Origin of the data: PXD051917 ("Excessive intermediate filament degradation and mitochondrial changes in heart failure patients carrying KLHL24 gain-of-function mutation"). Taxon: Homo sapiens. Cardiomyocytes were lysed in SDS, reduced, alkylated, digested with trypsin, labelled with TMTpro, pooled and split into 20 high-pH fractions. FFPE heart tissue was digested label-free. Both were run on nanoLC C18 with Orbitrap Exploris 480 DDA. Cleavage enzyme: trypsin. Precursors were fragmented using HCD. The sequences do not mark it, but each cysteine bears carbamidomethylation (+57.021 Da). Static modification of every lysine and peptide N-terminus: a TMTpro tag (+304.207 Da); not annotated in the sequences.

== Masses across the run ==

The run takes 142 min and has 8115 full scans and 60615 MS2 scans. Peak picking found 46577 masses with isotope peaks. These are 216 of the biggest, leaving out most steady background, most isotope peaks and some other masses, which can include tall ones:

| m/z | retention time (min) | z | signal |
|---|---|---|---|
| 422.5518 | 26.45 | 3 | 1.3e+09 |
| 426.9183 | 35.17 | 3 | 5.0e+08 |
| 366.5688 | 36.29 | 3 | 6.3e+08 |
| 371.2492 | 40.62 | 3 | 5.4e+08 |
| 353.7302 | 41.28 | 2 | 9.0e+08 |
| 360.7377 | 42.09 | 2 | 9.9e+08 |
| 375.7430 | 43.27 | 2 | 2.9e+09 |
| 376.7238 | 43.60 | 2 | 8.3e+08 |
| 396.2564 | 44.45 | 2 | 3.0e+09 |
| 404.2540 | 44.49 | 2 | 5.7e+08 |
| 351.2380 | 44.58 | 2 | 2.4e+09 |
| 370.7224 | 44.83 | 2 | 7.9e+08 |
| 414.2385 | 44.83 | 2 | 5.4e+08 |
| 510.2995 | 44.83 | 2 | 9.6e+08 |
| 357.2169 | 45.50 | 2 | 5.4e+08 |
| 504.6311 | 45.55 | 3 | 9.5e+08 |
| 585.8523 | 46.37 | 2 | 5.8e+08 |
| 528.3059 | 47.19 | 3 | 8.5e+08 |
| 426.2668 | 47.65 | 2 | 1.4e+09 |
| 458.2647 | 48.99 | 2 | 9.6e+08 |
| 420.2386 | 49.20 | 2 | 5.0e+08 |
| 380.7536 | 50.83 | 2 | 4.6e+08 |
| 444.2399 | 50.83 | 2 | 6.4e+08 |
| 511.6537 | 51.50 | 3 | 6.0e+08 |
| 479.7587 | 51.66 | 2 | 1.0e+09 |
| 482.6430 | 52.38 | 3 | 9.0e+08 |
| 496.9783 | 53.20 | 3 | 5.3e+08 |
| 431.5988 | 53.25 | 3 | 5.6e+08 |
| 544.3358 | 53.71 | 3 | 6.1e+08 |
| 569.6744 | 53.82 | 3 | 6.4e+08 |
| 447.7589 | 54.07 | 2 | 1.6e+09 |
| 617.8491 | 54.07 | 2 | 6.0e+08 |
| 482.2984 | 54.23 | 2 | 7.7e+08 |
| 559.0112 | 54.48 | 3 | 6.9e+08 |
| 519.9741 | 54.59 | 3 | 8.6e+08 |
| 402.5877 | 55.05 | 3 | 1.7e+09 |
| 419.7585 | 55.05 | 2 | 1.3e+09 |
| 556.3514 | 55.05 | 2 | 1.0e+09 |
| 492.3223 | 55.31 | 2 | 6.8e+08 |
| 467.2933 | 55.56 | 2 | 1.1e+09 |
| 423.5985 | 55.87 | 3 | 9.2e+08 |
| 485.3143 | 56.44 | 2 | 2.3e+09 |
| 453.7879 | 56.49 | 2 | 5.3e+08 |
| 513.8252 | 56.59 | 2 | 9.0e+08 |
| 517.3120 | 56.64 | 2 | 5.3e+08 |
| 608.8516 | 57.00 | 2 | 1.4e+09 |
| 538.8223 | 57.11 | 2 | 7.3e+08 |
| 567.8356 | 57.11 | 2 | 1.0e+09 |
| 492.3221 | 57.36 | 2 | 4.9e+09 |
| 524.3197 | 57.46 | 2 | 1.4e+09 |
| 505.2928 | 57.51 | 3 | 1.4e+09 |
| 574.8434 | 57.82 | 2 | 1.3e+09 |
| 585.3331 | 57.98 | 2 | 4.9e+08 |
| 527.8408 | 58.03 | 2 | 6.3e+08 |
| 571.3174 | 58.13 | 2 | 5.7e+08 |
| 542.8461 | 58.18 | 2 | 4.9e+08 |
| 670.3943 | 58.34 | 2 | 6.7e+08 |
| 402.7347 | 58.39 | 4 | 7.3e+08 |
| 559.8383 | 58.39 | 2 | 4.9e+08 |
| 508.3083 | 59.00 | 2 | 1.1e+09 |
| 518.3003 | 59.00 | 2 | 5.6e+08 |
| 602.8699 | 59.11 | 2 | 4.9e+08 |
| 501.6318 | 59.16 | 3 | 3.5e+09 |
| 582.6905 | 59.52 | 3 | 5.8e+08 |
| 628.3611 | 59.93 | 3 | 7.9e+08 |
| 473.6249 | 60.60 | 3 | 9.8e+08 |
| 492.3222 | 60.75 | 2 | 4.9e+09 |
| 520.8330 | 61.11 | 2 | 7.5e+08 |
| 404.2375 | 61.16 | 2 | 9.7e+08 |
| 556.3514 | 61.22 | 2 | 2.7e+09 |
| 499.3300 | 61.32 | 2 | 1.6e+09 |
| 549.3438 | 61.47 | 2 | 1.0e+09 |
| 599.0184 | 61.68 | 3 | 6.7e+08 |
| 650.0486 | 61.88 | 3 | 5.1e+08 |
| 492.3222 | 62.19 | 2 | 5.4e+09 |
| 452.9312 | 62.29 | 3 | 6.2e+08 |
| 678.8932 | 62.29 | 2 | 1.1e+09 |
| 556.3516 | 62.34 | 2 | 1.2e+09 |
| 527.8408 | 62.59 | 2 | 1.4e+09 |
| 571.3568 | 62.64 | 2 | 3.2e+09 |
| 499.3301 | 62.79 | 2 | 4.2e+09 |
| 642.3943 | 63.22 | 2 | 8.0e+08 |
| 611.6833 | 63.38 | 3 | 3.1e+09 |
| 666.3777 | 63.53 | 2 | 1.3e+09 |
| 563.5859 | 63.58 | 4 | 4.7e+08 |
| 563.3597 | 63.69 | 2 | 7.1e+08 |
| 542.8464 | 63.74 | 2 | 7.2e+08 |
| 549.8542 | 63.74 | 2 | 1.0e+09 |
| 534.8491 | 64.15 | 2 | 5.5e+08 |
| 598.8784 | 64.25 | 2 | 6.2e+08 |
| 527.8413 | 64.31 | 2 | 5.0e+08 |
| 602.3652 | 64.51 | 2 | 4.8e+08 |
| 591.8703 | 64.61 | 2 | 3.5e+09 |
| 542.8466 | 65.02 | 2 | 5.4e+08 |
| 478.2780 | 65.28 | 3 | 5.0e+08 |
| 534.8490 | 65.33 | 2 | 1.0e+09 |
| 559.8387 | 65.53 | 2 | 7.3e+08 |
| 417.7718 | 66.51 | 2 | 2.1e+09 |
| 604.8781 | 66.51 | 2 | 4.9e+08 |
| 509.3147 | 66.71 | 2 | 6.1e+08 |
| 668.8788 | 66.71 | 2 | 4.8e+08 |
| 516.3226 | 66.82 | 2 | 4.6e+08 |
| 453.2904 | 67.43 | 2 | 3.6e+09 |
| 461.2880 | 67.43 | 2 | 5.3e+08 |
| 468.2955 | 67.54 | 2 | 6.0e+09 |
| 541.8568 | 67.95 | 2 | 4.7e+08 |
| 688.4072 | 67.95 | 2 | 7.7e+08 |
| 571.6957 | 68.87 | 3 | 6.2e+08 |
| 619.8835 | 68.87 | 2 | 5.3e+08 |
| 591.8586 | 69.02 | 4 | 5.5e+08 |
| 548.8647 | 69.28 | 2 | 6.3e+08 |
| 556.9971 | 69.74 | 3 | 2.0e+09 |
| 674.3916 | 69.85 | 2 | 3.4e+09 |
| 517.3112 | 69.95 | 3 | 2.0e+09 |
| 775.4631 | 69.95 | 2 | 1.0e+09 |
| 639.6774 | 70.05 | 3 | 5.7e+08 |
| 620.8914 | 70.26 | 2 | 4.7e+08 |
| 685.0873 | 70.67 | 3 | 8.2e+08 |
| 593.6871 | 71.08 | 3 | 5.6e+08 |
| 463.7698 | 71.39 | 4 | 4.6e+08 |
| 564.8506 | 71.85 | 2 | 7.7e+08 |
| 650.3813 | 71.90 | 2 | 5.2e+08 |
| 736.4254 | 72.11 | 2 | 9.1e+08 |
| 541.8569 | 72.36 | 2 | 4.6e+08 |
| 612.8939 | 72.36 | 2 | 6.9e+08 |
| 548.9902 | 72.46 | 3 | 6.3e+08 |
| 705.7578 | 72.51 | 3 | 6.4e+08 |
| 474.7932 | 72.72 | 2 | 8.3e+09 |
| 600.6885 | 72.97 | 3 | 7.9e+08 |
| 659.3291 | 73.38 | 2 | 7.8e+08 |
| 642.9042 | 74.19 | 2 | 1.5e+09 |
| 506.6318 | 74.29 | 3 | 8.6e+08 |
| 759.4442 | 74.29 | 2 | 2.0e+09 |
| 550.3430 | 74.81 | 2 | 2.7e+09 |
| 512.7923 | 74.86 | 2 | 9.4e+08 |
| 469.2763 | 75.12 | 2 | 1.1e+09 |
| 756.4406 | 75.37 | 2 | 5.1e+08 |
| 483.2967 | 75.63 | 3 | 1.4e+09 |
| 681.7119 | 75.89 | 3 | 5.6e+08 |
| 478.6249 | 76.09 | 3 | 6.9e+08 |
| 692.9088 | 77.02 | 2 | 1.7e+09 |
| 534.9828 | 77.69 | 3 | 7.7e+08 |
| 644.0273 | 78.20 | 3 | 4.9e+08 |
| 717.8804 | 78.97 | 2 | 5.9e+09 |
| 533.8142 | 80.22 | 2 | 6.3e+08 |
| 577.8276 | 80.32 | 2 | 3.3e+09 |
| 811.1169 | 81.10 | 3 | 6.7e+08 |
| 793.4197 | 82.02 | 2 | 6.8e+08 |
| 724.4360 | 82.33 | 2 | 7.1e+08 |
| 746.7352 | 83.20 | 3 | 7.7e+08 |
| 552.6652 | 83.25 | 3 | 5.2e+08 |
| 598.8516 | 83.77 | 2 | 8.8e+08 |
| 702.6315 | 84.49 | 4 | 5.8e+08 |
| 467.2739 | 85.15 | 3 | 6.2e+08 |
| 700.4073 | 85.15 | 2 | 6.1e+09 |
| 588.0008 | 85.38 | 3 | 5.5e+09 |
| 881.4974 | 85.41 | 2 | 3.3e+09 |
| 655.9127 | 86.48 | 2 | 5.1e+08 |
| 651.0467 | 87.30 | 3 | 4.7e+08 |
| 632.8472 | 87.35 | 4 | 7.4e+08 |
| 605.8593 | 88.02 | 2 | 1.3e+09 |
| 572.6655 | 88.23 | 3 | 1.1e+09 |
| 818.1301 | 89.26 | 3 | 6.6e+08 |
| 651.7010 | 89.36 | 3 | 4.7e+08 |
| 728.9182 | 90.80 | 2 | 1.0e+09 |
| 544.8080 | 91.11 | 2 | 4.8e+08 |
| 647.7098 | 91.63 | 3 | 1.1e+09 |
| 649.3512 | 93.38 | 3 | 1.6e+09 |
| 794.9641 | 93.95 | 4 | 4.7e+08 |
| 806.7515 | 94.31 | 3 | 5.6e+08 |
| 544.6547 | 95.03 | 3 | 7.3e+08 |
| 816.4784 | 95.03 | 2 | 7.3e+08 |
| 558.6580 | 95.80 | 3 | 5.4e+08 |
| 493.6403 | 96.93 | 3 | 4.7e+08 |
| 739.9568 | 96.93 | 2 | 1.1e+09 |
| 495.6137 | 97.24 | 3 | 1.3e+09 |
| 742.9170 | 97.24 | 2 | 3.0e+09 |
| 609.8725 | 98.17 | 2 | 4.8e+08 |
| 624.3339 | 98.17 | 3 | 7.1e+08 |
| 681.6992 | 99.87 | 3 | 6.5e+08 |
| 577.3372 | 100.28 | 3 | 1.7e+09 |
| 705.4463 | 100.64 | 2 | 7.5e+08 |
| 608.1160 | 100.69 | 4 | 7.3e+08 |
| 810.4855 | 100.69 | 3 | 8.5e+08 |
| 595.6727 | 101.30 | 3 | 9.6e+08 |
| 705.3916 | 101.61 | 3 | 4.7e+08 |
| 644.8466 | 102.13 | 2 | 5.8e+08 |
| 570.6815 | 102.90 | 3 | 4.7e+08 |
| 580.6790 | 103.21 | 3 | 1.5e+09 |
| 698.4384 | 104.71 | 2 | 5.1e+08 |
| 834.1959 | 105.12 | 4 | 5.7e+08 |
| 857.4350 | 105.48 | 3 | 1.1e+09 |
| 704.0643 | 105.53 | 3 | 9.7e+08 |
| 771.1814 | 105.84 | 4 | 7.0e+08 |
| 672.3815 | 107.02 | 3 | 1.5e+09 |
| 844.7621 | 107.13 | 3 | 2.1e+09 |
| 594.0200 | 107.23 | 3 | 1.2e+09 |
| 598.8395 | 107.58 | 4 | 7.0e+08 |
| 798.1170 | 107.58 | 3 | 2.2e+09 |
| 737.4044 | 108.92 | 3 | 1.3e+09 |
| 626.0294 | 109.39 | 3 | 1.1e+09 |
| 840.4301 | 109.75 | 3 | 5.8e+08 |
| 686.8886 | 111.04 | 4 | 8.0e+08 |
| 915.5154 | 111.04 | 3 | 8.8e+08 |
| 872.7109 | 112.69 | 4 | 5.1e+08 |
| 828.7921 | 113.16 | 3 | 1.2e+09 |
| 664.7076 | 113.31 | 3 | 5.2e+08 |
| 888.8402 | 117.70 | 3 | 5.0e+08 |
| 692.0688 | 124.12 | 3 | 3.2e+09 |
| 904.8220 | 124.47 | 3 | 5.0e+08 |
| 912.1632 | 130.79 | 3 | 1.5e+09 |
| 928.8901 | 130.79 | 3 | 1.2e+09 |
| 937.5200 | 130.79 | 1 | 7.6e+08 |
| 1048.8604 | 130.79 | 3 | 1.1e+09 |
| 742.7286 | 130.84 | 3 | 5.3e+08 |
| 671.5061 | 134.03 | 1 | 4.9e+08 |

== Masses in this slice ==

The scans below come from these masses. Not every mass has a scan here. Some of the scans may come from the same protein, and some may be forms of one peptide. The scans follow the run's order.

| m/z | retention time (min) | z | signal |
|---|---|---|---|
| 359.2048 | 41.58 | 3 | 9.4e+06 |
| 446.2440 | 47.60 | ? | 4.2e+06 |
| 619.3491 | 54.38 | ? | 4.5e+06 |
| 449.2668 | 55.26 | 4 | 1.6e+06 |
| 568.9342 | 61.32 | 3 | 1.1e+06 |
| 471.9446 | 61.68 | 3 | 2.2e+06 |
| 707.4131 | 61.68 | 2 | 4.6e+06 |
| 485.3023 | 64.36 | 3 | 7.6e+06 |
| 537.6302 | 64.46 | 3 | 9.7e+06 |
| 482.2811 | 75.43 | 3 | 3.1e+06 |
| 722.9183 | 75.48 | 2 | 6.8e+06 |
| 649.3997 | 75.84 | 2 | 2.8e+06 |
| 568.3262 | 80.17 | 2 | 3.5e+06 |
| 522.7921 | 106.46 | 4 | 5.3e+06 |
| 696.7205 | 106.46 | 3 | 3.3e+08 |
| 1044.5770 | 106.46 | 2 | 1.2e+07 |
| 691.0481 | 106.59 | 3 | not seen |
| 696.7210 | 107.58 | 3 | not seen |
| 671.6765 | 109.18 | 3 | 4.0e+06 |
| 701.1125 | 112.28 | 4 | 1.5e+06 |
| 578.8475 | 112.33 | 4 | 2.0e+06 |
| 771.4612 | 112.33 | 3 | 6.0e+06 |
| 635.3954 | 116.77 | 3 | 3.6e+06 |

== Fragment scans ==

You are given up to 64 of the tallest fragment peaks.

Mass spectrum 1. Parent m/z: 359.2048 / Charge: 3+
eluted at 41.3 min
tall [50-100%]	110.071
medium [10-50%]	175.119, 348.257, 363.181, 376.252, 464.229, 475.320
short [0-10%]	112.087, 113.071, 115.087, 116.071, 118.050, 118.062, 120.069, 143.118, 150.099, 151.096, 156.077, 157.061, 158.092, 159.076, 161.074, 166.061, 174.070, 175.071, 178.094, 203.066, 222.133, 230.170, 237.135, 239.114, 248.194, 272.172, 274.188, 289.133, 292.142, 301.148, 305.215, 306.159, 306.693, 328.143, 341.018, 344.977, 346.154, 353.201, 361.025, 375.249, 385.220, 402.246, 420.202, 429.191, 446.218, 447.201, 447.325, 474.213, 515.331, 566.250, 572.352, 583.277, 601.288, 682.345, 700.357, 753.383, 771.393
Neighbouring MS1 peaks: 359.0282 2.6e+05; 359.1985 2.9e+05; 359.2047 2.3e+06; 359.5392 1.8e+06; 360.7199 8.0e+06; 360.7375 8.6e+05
Best hit: AVHTGMR
Estimated probability: 0.95
Annotation:
110.071: immonium H
112.087: immonium R-NH3
158.092: y1-NH3
159.076: internal TG
175.119: y1
237.135: internal VH
239.114: internal HT
289.133: y2-NH3
292.142: y5-H2O(2+)
301.148: y5(2+)
305.215: tag ion
306.159: y2
306.693: b3(2+)
346.154: y3-NH3
348.257: a1
353.201: p-H2O(3+)
363.181: y3
376.252: b1
446.218: y4-H2O
447.201: y4-NH3
447.325: a2
464.229: y4
475.320: b2
583.277: y5-H2O
601.288: y5
682.345: y6-H2O
700.357: y6

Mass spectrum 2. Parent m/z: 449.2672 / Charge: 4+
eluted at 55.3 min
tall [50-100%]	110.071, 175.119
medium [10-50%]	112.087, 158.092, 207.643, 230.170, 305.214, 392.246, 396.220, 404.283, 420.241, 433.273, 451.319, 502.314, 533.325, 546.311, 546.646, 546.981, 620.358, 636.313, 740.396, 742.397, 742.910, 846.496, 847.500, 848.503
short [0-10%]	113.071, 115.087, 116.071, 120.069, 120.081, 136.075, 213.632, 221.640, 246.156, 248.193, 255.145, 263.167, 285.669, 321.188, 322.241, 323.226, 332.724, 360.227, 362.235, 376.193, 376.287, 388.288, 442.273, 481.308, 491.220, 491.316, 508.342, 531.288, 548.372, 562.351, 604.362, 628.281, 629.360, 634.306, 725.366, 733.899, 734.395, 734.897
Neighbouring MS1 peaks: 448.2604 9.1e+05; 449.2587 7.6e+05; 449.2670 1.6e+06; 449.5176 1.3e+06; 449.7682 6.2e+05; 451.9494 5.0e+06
Best hit: SQRDPLEGKR
Estimated probability: 0.90
Annotation:
112.087: immonium R-NH3
158.092: y1-NH3
175.119: y1
305.214: tag ion
332.724: y3(2+)
392.246: b1
396.220: b4(2+)
502.314: y6(2+)
629.360: y8-NH3(2+)

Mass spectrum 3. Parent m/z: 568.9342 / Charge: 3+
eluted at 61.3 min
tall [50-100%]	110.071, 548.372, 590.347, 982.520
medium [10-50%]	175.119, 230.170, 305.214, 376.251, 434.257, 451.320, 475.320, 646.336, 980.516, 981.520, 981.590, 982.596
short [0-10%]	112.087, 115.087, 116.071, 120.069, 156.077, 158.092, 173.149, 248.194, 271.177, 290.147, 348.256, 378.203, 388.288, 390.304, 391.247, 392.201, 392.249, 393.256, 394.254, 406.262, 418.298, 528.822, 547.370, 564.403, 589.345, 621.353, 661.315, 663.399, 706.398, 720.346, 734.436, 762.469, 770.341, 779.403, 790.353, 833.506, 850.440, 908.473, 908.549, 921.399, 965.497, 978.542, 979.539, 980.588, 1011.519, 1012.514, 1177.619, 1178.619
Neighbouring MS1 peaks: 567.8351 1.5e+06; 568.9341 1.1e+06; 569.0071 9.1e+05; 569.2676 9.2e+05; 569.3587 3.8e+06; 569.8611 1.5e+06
Best hit: EPDHMELEEDR selected as M+1
Estimated probability: 0.99
Annotation:
110.071: immonium H
112.087: immonium R-NH3
158.092: y1-NH3
175.119: y1
290.147: y2
305.214: tag ion
392.201: b4(2+)
406.262: a1
434.257: b1
646.336: b3
661.315: y5
790.353: y6
921.399: y7

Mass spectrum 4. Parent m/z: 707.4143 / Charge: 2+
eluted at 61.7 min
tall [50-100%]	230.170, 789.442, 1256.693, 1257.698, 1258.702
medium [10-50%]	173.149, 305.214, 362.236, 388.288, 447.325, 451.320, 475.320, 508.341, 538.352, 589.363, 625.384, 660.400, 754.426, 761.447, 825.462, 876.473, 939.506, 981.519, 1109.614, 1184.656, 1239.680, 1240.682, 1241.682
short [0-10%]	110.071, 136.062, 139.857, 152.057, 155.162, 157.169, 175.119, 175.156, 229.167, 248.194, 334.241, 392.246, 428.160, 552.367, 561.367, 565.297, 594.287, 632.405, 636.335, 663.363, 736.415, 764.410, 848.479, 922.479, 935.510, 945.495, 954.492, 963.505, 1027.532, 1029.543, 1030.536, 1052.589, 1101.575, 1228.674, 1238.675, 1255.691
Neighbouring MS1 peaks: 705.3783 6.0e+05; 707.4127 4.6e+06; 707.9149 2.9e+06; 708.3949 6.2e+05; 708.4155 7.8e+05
Best hit: GLNAESSK
Estimated probability: 0.99
Annotation:
305.214: tag ion
334.241: a1
362.236: b1
447.325: a2
451.320: y1
475.320: b2
538.352: y2
561.367: a3
589.363: b3
625.384: y3
632.405: a4
660.400: b4
736.415: y4-H2O
754.426: y4
761.447: a5
789.442: b5
825.462: y5
848.479: a6
876.473: b6
922.479: y6-NH3
935.510: a7
939.506: y6
945.495: b7-H2O
963.505: b7
1052.589: y7

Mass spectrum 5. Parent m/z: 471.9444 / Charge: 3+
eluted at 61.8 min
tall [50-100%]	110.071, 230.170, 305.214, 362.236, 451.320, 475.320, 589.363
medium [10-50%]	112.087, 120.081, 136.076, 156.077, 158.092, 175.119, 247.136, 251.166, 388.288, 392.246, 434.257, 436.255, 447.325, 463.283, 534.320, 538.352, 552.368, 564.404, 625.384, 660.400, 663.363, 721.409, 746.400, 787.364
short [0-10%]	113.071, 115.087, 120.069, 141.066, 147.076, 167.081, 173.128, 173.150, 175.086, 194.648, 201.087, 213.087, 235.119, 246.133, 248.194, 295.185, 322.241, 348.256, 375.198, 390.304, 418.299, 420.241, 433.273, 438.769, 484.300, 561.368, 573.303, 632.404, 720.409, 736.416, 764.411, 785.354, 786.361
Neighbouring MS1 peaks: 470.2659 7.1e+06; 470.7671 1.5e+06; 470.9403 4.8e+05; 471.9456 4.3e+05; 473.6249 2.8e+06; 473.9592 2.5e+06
The same neutral mass as scan 4, in a different charge state and at about the same time. Recurring here: scan 4's b1, b2, b3, b4, y1, y2 and y3.
Best hit: GLNAESSK
Estimated probability: 0.99
Annotation:
305.214: tag ion
362.236: b1
447.325: a2
451.320: y1
475.320: b2
538.352: y2
561.368: a3
589.363: b3
625.384: y3
632.404: a4
660.400: b4
736.416: y4-H2O

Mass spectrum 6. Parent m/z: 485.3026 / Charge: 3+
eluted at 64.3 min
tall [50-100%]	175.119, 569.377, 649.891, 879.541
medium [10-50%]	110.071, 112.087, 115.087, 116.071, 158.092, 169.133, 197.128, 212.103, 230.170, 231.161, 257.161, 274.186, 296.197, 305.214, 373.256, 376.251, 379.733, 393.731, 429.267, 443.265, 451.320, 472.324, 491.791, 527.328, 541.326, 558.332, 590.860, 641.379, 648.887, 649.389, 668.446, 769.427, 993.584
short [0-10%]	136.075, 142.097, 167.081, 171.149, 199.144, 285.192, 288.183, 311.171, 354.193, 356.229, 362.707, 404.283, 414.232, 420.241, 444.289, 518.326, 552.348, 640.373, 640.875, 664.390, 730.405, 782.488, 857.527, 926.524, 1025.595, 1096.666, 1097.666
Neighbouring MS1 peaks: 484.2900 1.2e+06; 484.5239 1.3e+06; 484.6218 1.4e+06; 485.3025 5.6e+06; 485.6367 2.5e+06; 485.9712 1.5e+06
Best hit: RNPNVPVVVR
Estimated probability: 0.99
Annotation:
112.087: immonium R-NH3
158.092: y1-NH3
169.133: internal VP-CO
171.149: internal VV-CO
175.119: y1
197.128: internal VP
199.144: internal VV
212.103: internal NP
231.161: b1(2+)
257.161: y2-NH3
274.186: y2
285.192: y5(2+)
288.183: b2(2+)
296.197: internal VPV
305.214: tag ion
311.171: internal PNV
356.229: y3-NH3
373.256: y3
393.731: b4(2+)
443.265: b5(2+)
472.324: y4
491.791: b6(2+)
541.326: b7(2+)
552.348: y5-NH3
558.332: b2-NH3
569.377: y5
590.860: b8(2+)
668.446: y6
769.427: b4-NH3
782.488: y7
879.541: y8
993.584: y9

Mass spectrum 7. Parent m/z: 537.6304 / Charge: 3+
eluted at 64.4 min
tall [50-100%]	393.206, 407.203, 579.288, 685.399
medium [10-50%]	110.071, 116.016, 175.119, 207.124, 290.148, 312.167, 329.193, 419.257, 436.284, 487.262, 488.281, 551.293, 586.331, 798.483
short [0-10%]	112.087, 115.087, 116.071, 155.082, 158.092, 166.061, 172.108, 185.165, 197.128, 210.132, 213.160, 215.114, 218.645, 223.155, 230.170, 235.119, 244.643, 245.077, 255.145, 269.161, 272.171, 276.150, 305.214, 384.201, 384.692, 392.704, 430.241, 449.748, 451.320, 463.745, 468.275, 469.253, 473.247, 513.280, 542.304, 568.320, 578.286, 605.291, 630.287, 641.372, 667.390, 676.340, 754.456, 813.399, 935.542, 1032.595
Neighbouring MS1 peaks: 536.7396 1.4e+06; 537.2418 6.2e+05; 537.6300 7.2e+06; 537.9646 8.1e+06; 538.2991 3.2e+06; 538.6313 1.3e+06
Best hit: NCPHIVVGTPGR
Estimated probability: 0.99
Annotation:
110.071: immonium H
112.087: immonium R-NH3
155.082: internal PG
158.092: y1-NH3
175.119: y1
185.165: internal IV-CO
207.124: internal PH-CO
213.160: internal IV
215.114: y2-NH3
235.119: internal PH
305.214: tag ion
312.167: y3-NH3
329.193: y3
407.203: b4(2+)
419.257: b1
430.241: y4
463.745: b5(2+)
468.275: y9(2+)
469.253: y5-H2O
487.262: y5
513.280: b6(2+)
551.293: a2
568.320: y6-H2O
579.288: b2
586.331: y6
667.390: y7-H2O
676.340: b3
685.399: y7
798.483: y8
813.399: b4
935.542: y9
1032.595: y10

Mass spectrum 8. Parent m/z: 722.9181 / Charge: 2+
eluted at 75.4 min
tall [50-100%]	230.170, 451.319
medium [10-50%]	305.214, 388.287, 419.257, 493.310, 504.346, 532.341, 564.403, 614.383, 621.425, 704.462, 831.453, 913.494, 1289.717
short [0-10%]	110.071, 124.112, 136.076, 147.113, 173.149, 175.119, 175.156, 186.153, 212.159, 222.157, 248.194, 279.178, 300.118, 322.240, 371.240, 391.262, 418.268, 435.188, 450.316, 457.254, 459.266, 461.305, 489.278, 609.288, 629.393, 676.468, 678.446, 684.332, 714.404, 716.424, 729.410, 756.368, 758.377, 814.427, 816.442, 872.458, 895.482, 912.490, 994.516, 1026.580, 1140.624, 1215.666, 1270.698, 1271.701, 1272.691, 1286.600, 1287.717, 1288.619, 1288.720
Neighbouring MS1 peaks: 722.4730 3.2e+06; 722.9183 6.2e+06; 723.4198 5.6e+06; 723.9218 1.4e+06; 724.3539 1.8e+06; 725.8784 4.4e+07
Best hit: NLPSDYK
Estimated probability: 0.99
Annotation:
136.076: immonium Y
300.118: internal PSD
305.214: tag ion
391.262: a1
419.257: b1
451.319: y1
457.254: y5(2+)
504.346: a2
532.341: b2
614.383: y2
629.393: b3
714.404: p-NH3(2+)
716.424: b4
729.410: y3
814.427: b5-NH3
816.442: y4
831.453: b5
895.482: y5-H2O
913.494: y5
994.516: b6
1026.580: y6

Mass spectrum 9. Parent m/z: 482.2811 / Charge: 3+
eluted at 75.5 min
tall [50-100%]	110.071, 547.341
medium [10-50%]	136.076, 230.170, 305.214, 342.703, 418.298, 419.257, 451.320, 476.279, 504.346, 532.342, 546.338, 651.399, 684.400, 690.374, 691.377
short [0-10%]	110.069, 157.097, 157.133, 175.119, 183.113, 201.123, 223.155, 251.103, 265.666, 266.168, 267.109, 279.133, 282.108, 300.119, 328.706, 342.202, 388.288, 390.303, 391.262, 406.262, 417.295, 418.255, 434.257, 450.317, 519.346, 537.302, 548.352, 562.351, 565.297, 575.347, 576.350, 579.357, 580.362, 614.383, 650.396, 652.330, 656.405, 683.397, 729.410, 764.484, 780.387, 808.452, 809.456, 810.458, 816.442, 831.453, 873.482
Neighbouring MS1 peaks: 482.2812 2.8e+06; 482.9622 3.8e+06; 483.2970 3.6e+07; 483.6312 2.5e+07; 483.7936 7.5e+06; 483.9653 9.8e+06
The same neutral mass as scan 8, in a different charge state and at about the same time. The peaks in common include that scan's b1, b2, b5, y1, y2, y3 and y4.
Best hit: NLPSDYK
Estimated probability: 0.99
Annotation:
136.076: immonium Y
282.108: internal PSD-H2O
300.119: internal PSD
305.214: tag ion
391.262: a1
419.257: b1
451.320: y1
476.279: p-H2O(3+)
504.346: a2
532.342: b2
614.383: y2
729.410: y3
816.442: y4
831.453: b5

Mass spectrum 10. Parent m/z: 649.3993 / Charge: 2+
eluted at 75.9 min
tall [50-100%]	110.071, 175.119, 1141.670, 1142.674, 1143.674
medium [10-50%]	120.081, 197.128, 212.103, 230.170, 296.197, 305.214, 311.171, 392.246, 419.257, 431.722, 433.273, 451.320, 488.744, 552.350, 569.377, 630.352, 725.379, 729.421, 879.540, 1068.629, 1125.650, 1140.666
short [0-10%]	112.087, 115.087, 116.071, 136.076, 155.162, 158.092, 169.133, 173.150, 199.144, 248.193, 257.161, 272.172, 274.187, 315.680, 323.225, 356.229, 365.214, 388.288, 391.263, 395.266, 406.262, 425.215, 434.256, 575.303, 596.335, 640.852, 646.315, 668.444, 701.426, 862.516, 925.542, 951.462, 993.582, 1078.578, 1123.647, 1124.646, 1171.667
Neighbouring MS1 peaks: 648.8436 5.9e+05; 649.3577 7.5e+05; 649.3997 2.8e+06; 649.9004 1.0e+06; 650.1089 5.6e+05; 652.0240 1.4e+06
Against scan 6, the neutral mass is about 156.10 Da lighter. Recurring here: scan 6's y1, y2, y5, y6 and y8.
Best hit: NPNVPVVVR
Estimated probability: 0.99
Annotation:
112.087: immonium R-NH3
158.092: y1-NH3
175.119: y1
257.161: y2-NH3
274.187: y2
296.197: internal VPV
305.214: tag ion
311.171: internal PNV
356.229: y3-NH3
391.263: a1
395.266: internal VPVV
419.257: b1
552.350: y5-NH3
569.377: y5
630.352: b3
668.444: y6
701.426: a4
729.421: b4
862.516: y8-NH3
879.540: y8
925.542: b6

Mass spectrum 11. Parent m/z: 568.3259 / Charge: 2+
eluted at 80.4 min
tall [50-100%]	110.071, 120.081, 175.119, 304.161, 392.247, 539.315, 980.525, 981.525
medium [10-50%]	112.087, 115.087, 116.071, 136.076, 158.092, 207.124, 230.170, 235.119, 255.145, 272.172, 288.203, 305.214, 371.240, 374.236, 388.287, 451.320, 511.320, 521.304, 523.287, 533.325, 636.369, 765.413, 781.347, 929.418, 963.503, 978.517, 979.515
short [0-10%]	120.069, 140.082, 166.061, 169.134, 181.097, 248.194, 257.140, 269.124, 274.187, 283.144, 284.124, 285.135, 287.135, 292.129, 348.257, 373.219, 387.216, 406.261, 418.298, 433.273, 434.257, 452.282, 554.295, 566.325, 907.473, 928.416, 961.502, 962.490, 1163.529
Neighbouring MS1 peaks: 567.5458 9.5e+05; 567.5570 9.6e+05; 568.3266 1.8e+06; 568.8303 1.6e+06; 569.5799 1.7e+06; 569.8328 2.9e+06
Best hit: SMLEVPR
Estimated probability: 0.99
Annotation:
112.087: immonium R-NH3
158.092: y1-NH3
175.119: y1
255.145: y2-NH3
272.172: y2
305.214: tag ion
371.240: y3
392.247: b1
523.287: b2
636.369: b3
765.413: b4

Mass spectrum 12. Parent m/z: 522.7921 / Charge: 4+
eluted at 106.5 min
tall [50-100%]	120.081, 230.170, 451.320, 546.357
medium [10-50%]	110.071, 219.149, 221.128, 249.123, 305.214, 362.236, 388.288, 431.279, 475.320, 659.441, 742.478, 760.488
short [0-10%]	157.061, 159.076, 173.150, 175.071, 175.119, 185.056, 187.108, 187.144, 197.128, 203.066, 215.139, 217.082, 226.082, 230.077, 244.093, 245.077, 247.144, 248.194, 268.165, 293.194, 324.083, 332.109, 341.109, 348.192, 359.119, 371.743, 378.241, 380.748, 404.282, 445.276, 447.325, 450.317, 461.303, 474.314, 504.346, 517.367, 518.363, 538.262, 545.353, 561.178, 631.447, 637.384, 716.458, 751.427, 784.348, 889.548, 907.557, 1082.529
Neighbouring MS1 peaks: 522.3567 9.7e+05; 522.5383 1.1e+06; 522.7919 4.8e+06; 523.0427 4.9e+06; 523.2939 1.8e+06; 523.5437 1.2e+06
Best hit: GLAITFVSDENDAK
Estimated probability: 0.99
Annotation:
120.081: immonium F
175.071: internal SD-CO
185.056: internal SD-H2O
187.108: internal VS
187.144: internal IT-CO
197.128: internal IT-H2O
203.066: internal SD
215.139: internal IT
217.082: internal DE-CO
219.149: internal FV-CO
221.128: internal TF-CO
226.082: internal EN-H2O
230.077: internal ND
244.093: internal EN
245.077: internal DE
247.144: internal FV
249.123: internal TF
305.214: tag ion
332.109: internal SDE
341.109: internal DEN-H2O
348.192: internal TFV
359.119: internal DEN
362.236: b1
447.325: a2
451.320: y1
475.320: b2
504.346: y2-H2O
518.363: a3
546.357: b3
631.447: a4
637.384: y3
659.441: b4
742.478: b5-H2O
751.427: y4
760.488: b5
889.548: b6-H2O
907.557: b6
1082.529: y7

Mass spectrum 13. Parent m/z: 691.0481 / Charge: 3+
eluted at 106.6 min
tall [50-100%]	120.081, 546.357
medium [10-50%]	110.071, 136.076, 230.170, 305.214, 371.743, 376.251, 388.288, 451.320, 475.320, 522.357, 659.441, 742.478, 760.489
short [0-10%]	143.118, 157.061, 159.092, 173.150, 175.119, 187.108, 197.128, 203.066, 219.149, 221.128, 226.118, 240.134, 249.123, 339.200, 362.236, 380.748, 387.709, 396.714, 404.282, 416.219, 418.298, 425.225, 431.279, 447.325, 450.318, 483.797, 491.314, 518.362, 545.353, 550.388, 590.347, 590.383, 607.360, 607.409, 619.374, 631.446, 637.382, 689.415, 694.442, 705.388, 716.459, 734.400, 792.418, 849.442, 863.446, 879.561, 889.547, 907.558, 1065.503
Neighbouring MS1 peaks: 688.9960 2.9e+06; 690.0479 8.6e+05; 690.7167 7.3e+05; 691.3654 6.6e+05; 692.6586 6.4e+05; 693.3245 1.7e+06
Relative to scan 12, this peptide measures about 17.02 Da lighter. Shared peaks include that scan's b1, b2, b3, b4, b5, b6, y1 and y3. Shifted by that mass: scan 12's y4 to 734.400, y7 to 1065.503.
Best hit: GLAITFVSDEN(-17.03)DAK
Estimated probability: 0.75
Annotation:
120.081: immonium F
187.108: internal VS
203.066: internal SD
221.128: internal TF-CO
249.123: internal TF
305.214: tag ion
362.236: b1
447.325: a2
451.320: y1
475.320: b2
518.362: a3
522.357: y2
546.357: b3
619.374: y3-H2O
631.446: a4
637.382: y3
659.441: b4
734.400: y4
742.478: b5-H2O
760.489: b5
863.446: y5
879.561: a6
889.547: b6-H2O
907.558: b6
1065.503: y7

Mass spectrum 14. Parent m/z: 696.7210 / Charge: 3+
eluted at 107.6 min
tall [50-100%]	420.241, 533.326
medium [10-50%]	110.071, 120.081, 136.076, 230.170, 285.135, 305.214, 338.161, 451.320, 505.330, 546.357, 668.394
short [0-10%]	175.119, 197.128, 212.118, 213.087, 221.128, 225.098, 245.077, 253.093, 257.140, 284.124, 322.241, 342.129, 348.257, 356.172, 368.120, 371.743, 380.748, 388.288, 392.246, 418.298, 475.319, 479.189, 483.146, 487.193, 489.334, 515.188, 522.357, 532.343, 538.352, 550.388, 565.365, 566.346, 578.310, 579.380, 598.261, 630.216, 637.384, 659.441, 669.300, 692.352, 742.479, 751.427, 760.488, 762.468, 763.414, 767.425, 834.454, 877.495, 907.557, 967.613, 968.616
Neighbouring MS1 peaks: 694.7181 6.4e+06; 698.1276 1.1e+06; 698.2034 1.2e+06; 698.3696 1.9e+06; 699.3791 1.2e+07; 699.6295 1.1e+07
The same neutral mass as scan 12, at another charge. The peaks in common include that scan's b2, b3, b4, b5, b6, y1, y3 and y4.
Best hit: GLAITFVSDENDAK
Estimated probability: 0.99
Annotation:
120.081: immonium F
305.214: tag ion
451.320: y1
475.319: b2
505.330: y2-NH3
522.357: y2
546.357: b3
637.384: y3
659.441: b4
742.479: b5-H2O
751.427: y4
760.488: b5
907.557: b6

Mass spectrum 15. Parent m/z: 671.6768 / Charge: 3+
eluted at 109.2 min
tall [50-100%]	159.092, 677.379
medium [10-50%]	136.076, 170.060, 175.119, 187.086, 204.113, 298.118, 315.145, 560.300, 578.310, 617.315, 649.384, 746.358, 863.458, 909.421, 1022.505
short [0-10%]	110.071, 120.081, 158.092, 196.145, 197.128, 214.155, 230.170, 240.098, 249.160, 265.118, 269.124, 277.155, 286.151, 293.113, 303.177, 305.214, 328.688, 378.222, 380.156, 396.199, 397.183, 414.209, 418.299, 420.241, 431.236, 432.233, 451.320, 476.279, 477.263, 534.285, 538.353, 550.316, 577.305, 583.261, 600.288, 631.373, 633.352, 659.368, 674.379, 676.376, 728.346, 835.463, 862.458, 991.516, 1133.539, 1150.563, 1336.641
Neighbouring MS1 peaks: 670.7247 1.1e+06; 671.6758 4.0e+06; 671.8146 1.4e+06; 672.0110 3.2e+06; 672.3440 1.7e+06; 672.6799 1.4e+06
Best hit: DGTVWQLYEWQQR
Estimated probability: 0.99
Annotation:
136.076: immonium Y
158.092: y1-NH3
159.092: immonium W
175.119: y1
249.160: internal LY-CO
265.118: internal YE-CO
277.155: internal LY
286.151: y2-NH3
293.113: internal YE
303.177: y2
305.214: tag ion
315.145: internal WQ
414.209: y3-NH3
420.241: b1
431.236: y3
477.263: b2
550.316: a3
560.300: b3-H2O
578.310: b3
600.288: y4-NH3
617.315: y4
649.384: a4
659.368: b4-H2O
677.379: b4
728.346: y5-H2O
746.358: y5
835.463: a5
863.458: b5
909.421: y6
991.516: b6
1022.505: y7
1133.539: y8-NH3
1150.563: y8
1336.641: y9

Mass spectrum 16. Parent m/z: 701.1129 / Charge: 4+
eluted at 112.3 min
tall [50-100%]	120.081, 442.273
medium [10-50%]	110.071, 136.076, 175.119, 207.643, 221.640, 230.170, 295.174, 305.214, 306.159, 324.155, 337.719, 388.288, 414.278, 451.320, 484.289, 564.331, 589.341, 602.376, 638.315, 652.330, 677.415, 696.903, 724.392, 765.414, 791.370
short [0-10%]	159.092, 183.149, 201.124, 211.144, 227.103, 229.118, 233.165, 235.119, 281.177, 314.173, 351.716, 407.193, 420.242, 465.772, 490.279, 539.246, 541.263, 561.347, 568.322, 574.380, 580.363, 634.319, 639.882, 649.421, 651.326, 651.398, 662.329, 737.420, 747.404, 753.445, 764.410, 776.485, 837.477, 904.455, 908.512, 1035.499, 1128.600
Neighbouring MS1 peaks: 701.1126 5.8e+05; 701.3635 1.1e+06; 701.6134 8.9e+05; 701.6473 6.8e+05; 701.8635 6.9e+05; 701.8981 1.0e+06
Best hit: HFILDECDKMLEQLDMR
Estimated probability: 0.99
Annotation:
110.071: immonium H
120.081: immonium F
175.119: y1
201.124: internal LD-CO
221.640: b1(2+)
229.118: internal LD
295.174: b2(2+)
305.214: tag ion
306.159: y2
351.716: b3(2+)
414.278: a1
442.273: b1
465.772: b5(2+)
561.347: a2
589.341: b2
662.329: y5
791.370: y6
904.455: y7
1035.499: y8

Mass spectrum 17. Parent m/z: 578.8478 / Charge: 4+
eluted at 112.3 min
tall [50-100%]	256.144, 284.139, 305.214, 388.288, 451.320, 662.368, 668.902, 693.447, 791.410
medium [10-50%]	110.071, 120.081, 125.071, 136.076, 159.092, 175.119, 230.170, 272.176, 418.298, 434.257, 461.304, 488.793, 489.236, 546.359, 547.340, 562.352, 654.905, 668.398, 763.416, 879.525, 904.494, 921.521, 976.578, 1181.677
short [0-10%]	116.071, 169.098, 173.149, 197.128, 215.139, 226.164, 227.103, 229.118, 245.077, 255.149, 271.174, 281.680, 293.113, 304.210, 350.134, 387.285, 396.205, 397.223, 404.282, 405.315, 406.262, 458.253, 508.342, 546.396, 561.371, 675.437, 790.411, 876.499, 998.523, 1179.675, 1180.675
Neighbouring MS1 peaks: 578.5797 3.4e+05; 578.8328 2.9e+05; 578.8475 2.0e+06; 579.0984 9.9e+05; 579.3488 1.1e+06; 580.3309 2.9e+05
Best hit: ELDELKPWIEK
Estimated probability: 0.99
Annotation:
159.092: immonium W
226.164: y1(2+)
229.118: internal LD
245.077: internal DE
256.144: internal PW-CO
281.680: y2-H2O(2+)
284.139: internal PW
305.214: tag ion
397.223: internal PWI
406.262: a1
434.257: b1
451.320: y1
488.793: y5(2+)
546.396: internal LK
547.340: b2
562.352: y2-H2O
662.368: b3
668.902: b6(2+)
675.437: y3-H2O
693.447: y3
763.416: a4
791.410: b4
876.499: a5
879.525: y4
904.494: b5
976.578: y5

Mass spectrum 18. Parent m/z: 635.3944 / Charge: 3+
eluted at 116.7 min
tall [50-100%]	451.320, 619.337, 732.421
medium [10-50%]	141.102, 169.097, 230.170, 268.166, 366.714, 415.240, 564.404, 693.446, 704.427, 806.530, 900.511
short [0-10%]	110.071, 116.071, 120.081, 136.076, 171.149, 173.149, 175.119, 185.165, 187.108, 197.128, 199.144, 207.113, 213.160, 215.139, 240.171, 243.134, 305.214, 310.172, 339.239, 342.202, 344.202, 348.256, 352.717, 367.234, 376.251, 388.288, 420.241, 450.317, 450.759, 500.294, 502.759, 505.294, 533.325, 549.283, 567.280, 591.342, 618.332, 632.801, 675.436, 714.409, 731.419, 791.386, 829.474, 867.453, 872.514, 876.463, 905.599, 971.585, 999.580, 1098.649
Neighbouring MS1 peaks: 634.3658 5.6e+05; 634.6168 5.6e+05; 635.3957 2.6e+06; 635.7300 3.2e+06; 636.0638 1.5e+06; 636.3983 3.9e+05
Best hit: AENIPAVVIEIK
Estimated probability: 0.99
Annotation:
141.102: internal PA-CO
169.097: internal PA
171.149: internal VV-CO
185.165: internal VI-CO
199.144: internal VV
213.160: internal VI
215.139: internal IE-CO
243.134: internal IE
268.166: internal PAV
305.214: tag ion
342.202: internal VIE
348.256: a1
367.234: internal PAVV
376.251: b1
451.320: y1
505.294: b2
564.404: y2
591.342: a3
619.337: b3
675.436: y3-H2O
693.446: y3
704.427: a4
714.409: b4-H2O
732.421: b4
806.530: y4
829.474: b5
872.514: a6
900.511: b6
905.599: y5
971.585: a7
999.580: b7
1098.649: b8

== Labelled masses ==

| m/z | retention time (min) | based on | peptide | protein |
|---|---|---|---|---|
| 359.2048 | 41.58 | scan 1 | AVHTGMR | PLEKHA7 |
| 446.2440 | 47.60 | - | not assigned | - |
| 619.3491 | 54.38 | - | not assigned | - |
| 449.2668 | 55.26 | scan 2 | SQRDPLEGKR | PLEKHA7 |
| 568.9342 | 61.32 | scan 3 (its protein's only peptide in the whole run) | EPDHMELEEDR selected as M+1 | SLC30A1 (rests on one peptide) |
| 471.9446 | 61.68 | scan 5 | GLNAESSK | PLEKHA7 |
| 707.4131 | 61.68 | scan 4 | GLNAESSK | PLEKHA7 |
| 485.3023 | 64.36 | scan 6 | RNPNVPVVVR | PLEKHA7 |
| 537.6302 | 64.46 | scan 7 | NCPHIVVGTPGR | DDX39B |
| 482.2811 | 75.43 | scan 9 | NLPSDYK | PLEKHA7 |
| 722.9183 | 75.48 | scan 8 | NLPSDYK | PLEKHA7 |
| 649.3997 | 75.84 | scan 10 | NPNVPVVVR | PLEKHA7 |
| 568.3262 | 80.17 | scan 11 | SMLEVPR | PLEKHA7 (or a close relative) |
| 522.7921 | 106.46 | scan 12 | GLAITFVSDENDAK | DDX39B (or a close relative) |
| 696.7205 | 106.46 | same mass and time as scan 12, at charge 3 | GLAITFVSDENDAK | DDX39B (or a close relative) |
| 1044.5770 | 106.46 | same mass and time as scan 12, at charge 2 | GLAITFVSDENDAK | DDX39B (or a close relative) |
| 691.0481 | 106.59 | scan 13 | GLAITFVSDEN(-17.03)DAK (uncertain) | DDX39B (or a close relative), if the peptide is right |
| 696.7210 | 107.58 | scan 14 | GLAITFVSDENDAK | DDX39B (or a close relative) |
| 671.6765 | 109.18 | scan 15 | DGTVWQLYEWQQR | PLEKHA7 |
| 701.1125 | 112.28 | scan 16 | HFILDECDKMLEQLDMR | DDX39B |
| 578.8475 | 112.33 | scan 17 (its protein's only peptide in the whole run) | ELDELKPWIEK | PRPF3 (rests on one peptide) |
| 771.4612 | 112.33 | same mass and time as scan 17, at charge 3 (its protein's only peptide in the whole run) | ELDELKPWIEK | PRPF3 (rests on one peptide) |
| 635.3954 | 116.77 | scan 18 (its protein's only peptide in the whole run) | AENIPAVVIEIK | SLC30A1 (rests on one peptide) |

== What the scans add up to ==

- Scans 1, 2, 4, 5, 6, 8, 9, 10, 11 and 15: 8 peptides of Pleckstrin homology domain-containing family A member 7 (PLEKHA7, Q6IQ23). These scans cover residues 159-168, 233-239, 347-356, 490-496, 517-529, 556-562 and 1041-1048 of its 1121 residues. 1 of the peptides could also come from a close relative.
- Scans 3 and 18: 2 peptides of Proton-coupled zinc antiporter SLC30A1 (SLC30A1, Q9Y6M5). These scans cover residues 229-239 and 485-496 of its 507 residues.
- Scans 7, 12, 14 and 16: 3 peptides of Spliceosome RNA helicase DDX39B (DDX39B, Q13838). These scans cover residues 164-175, 192-208 and 385-398 of its 428 residues. 1 of the peptides could also come from a close relative. Scan 13 may belong here too.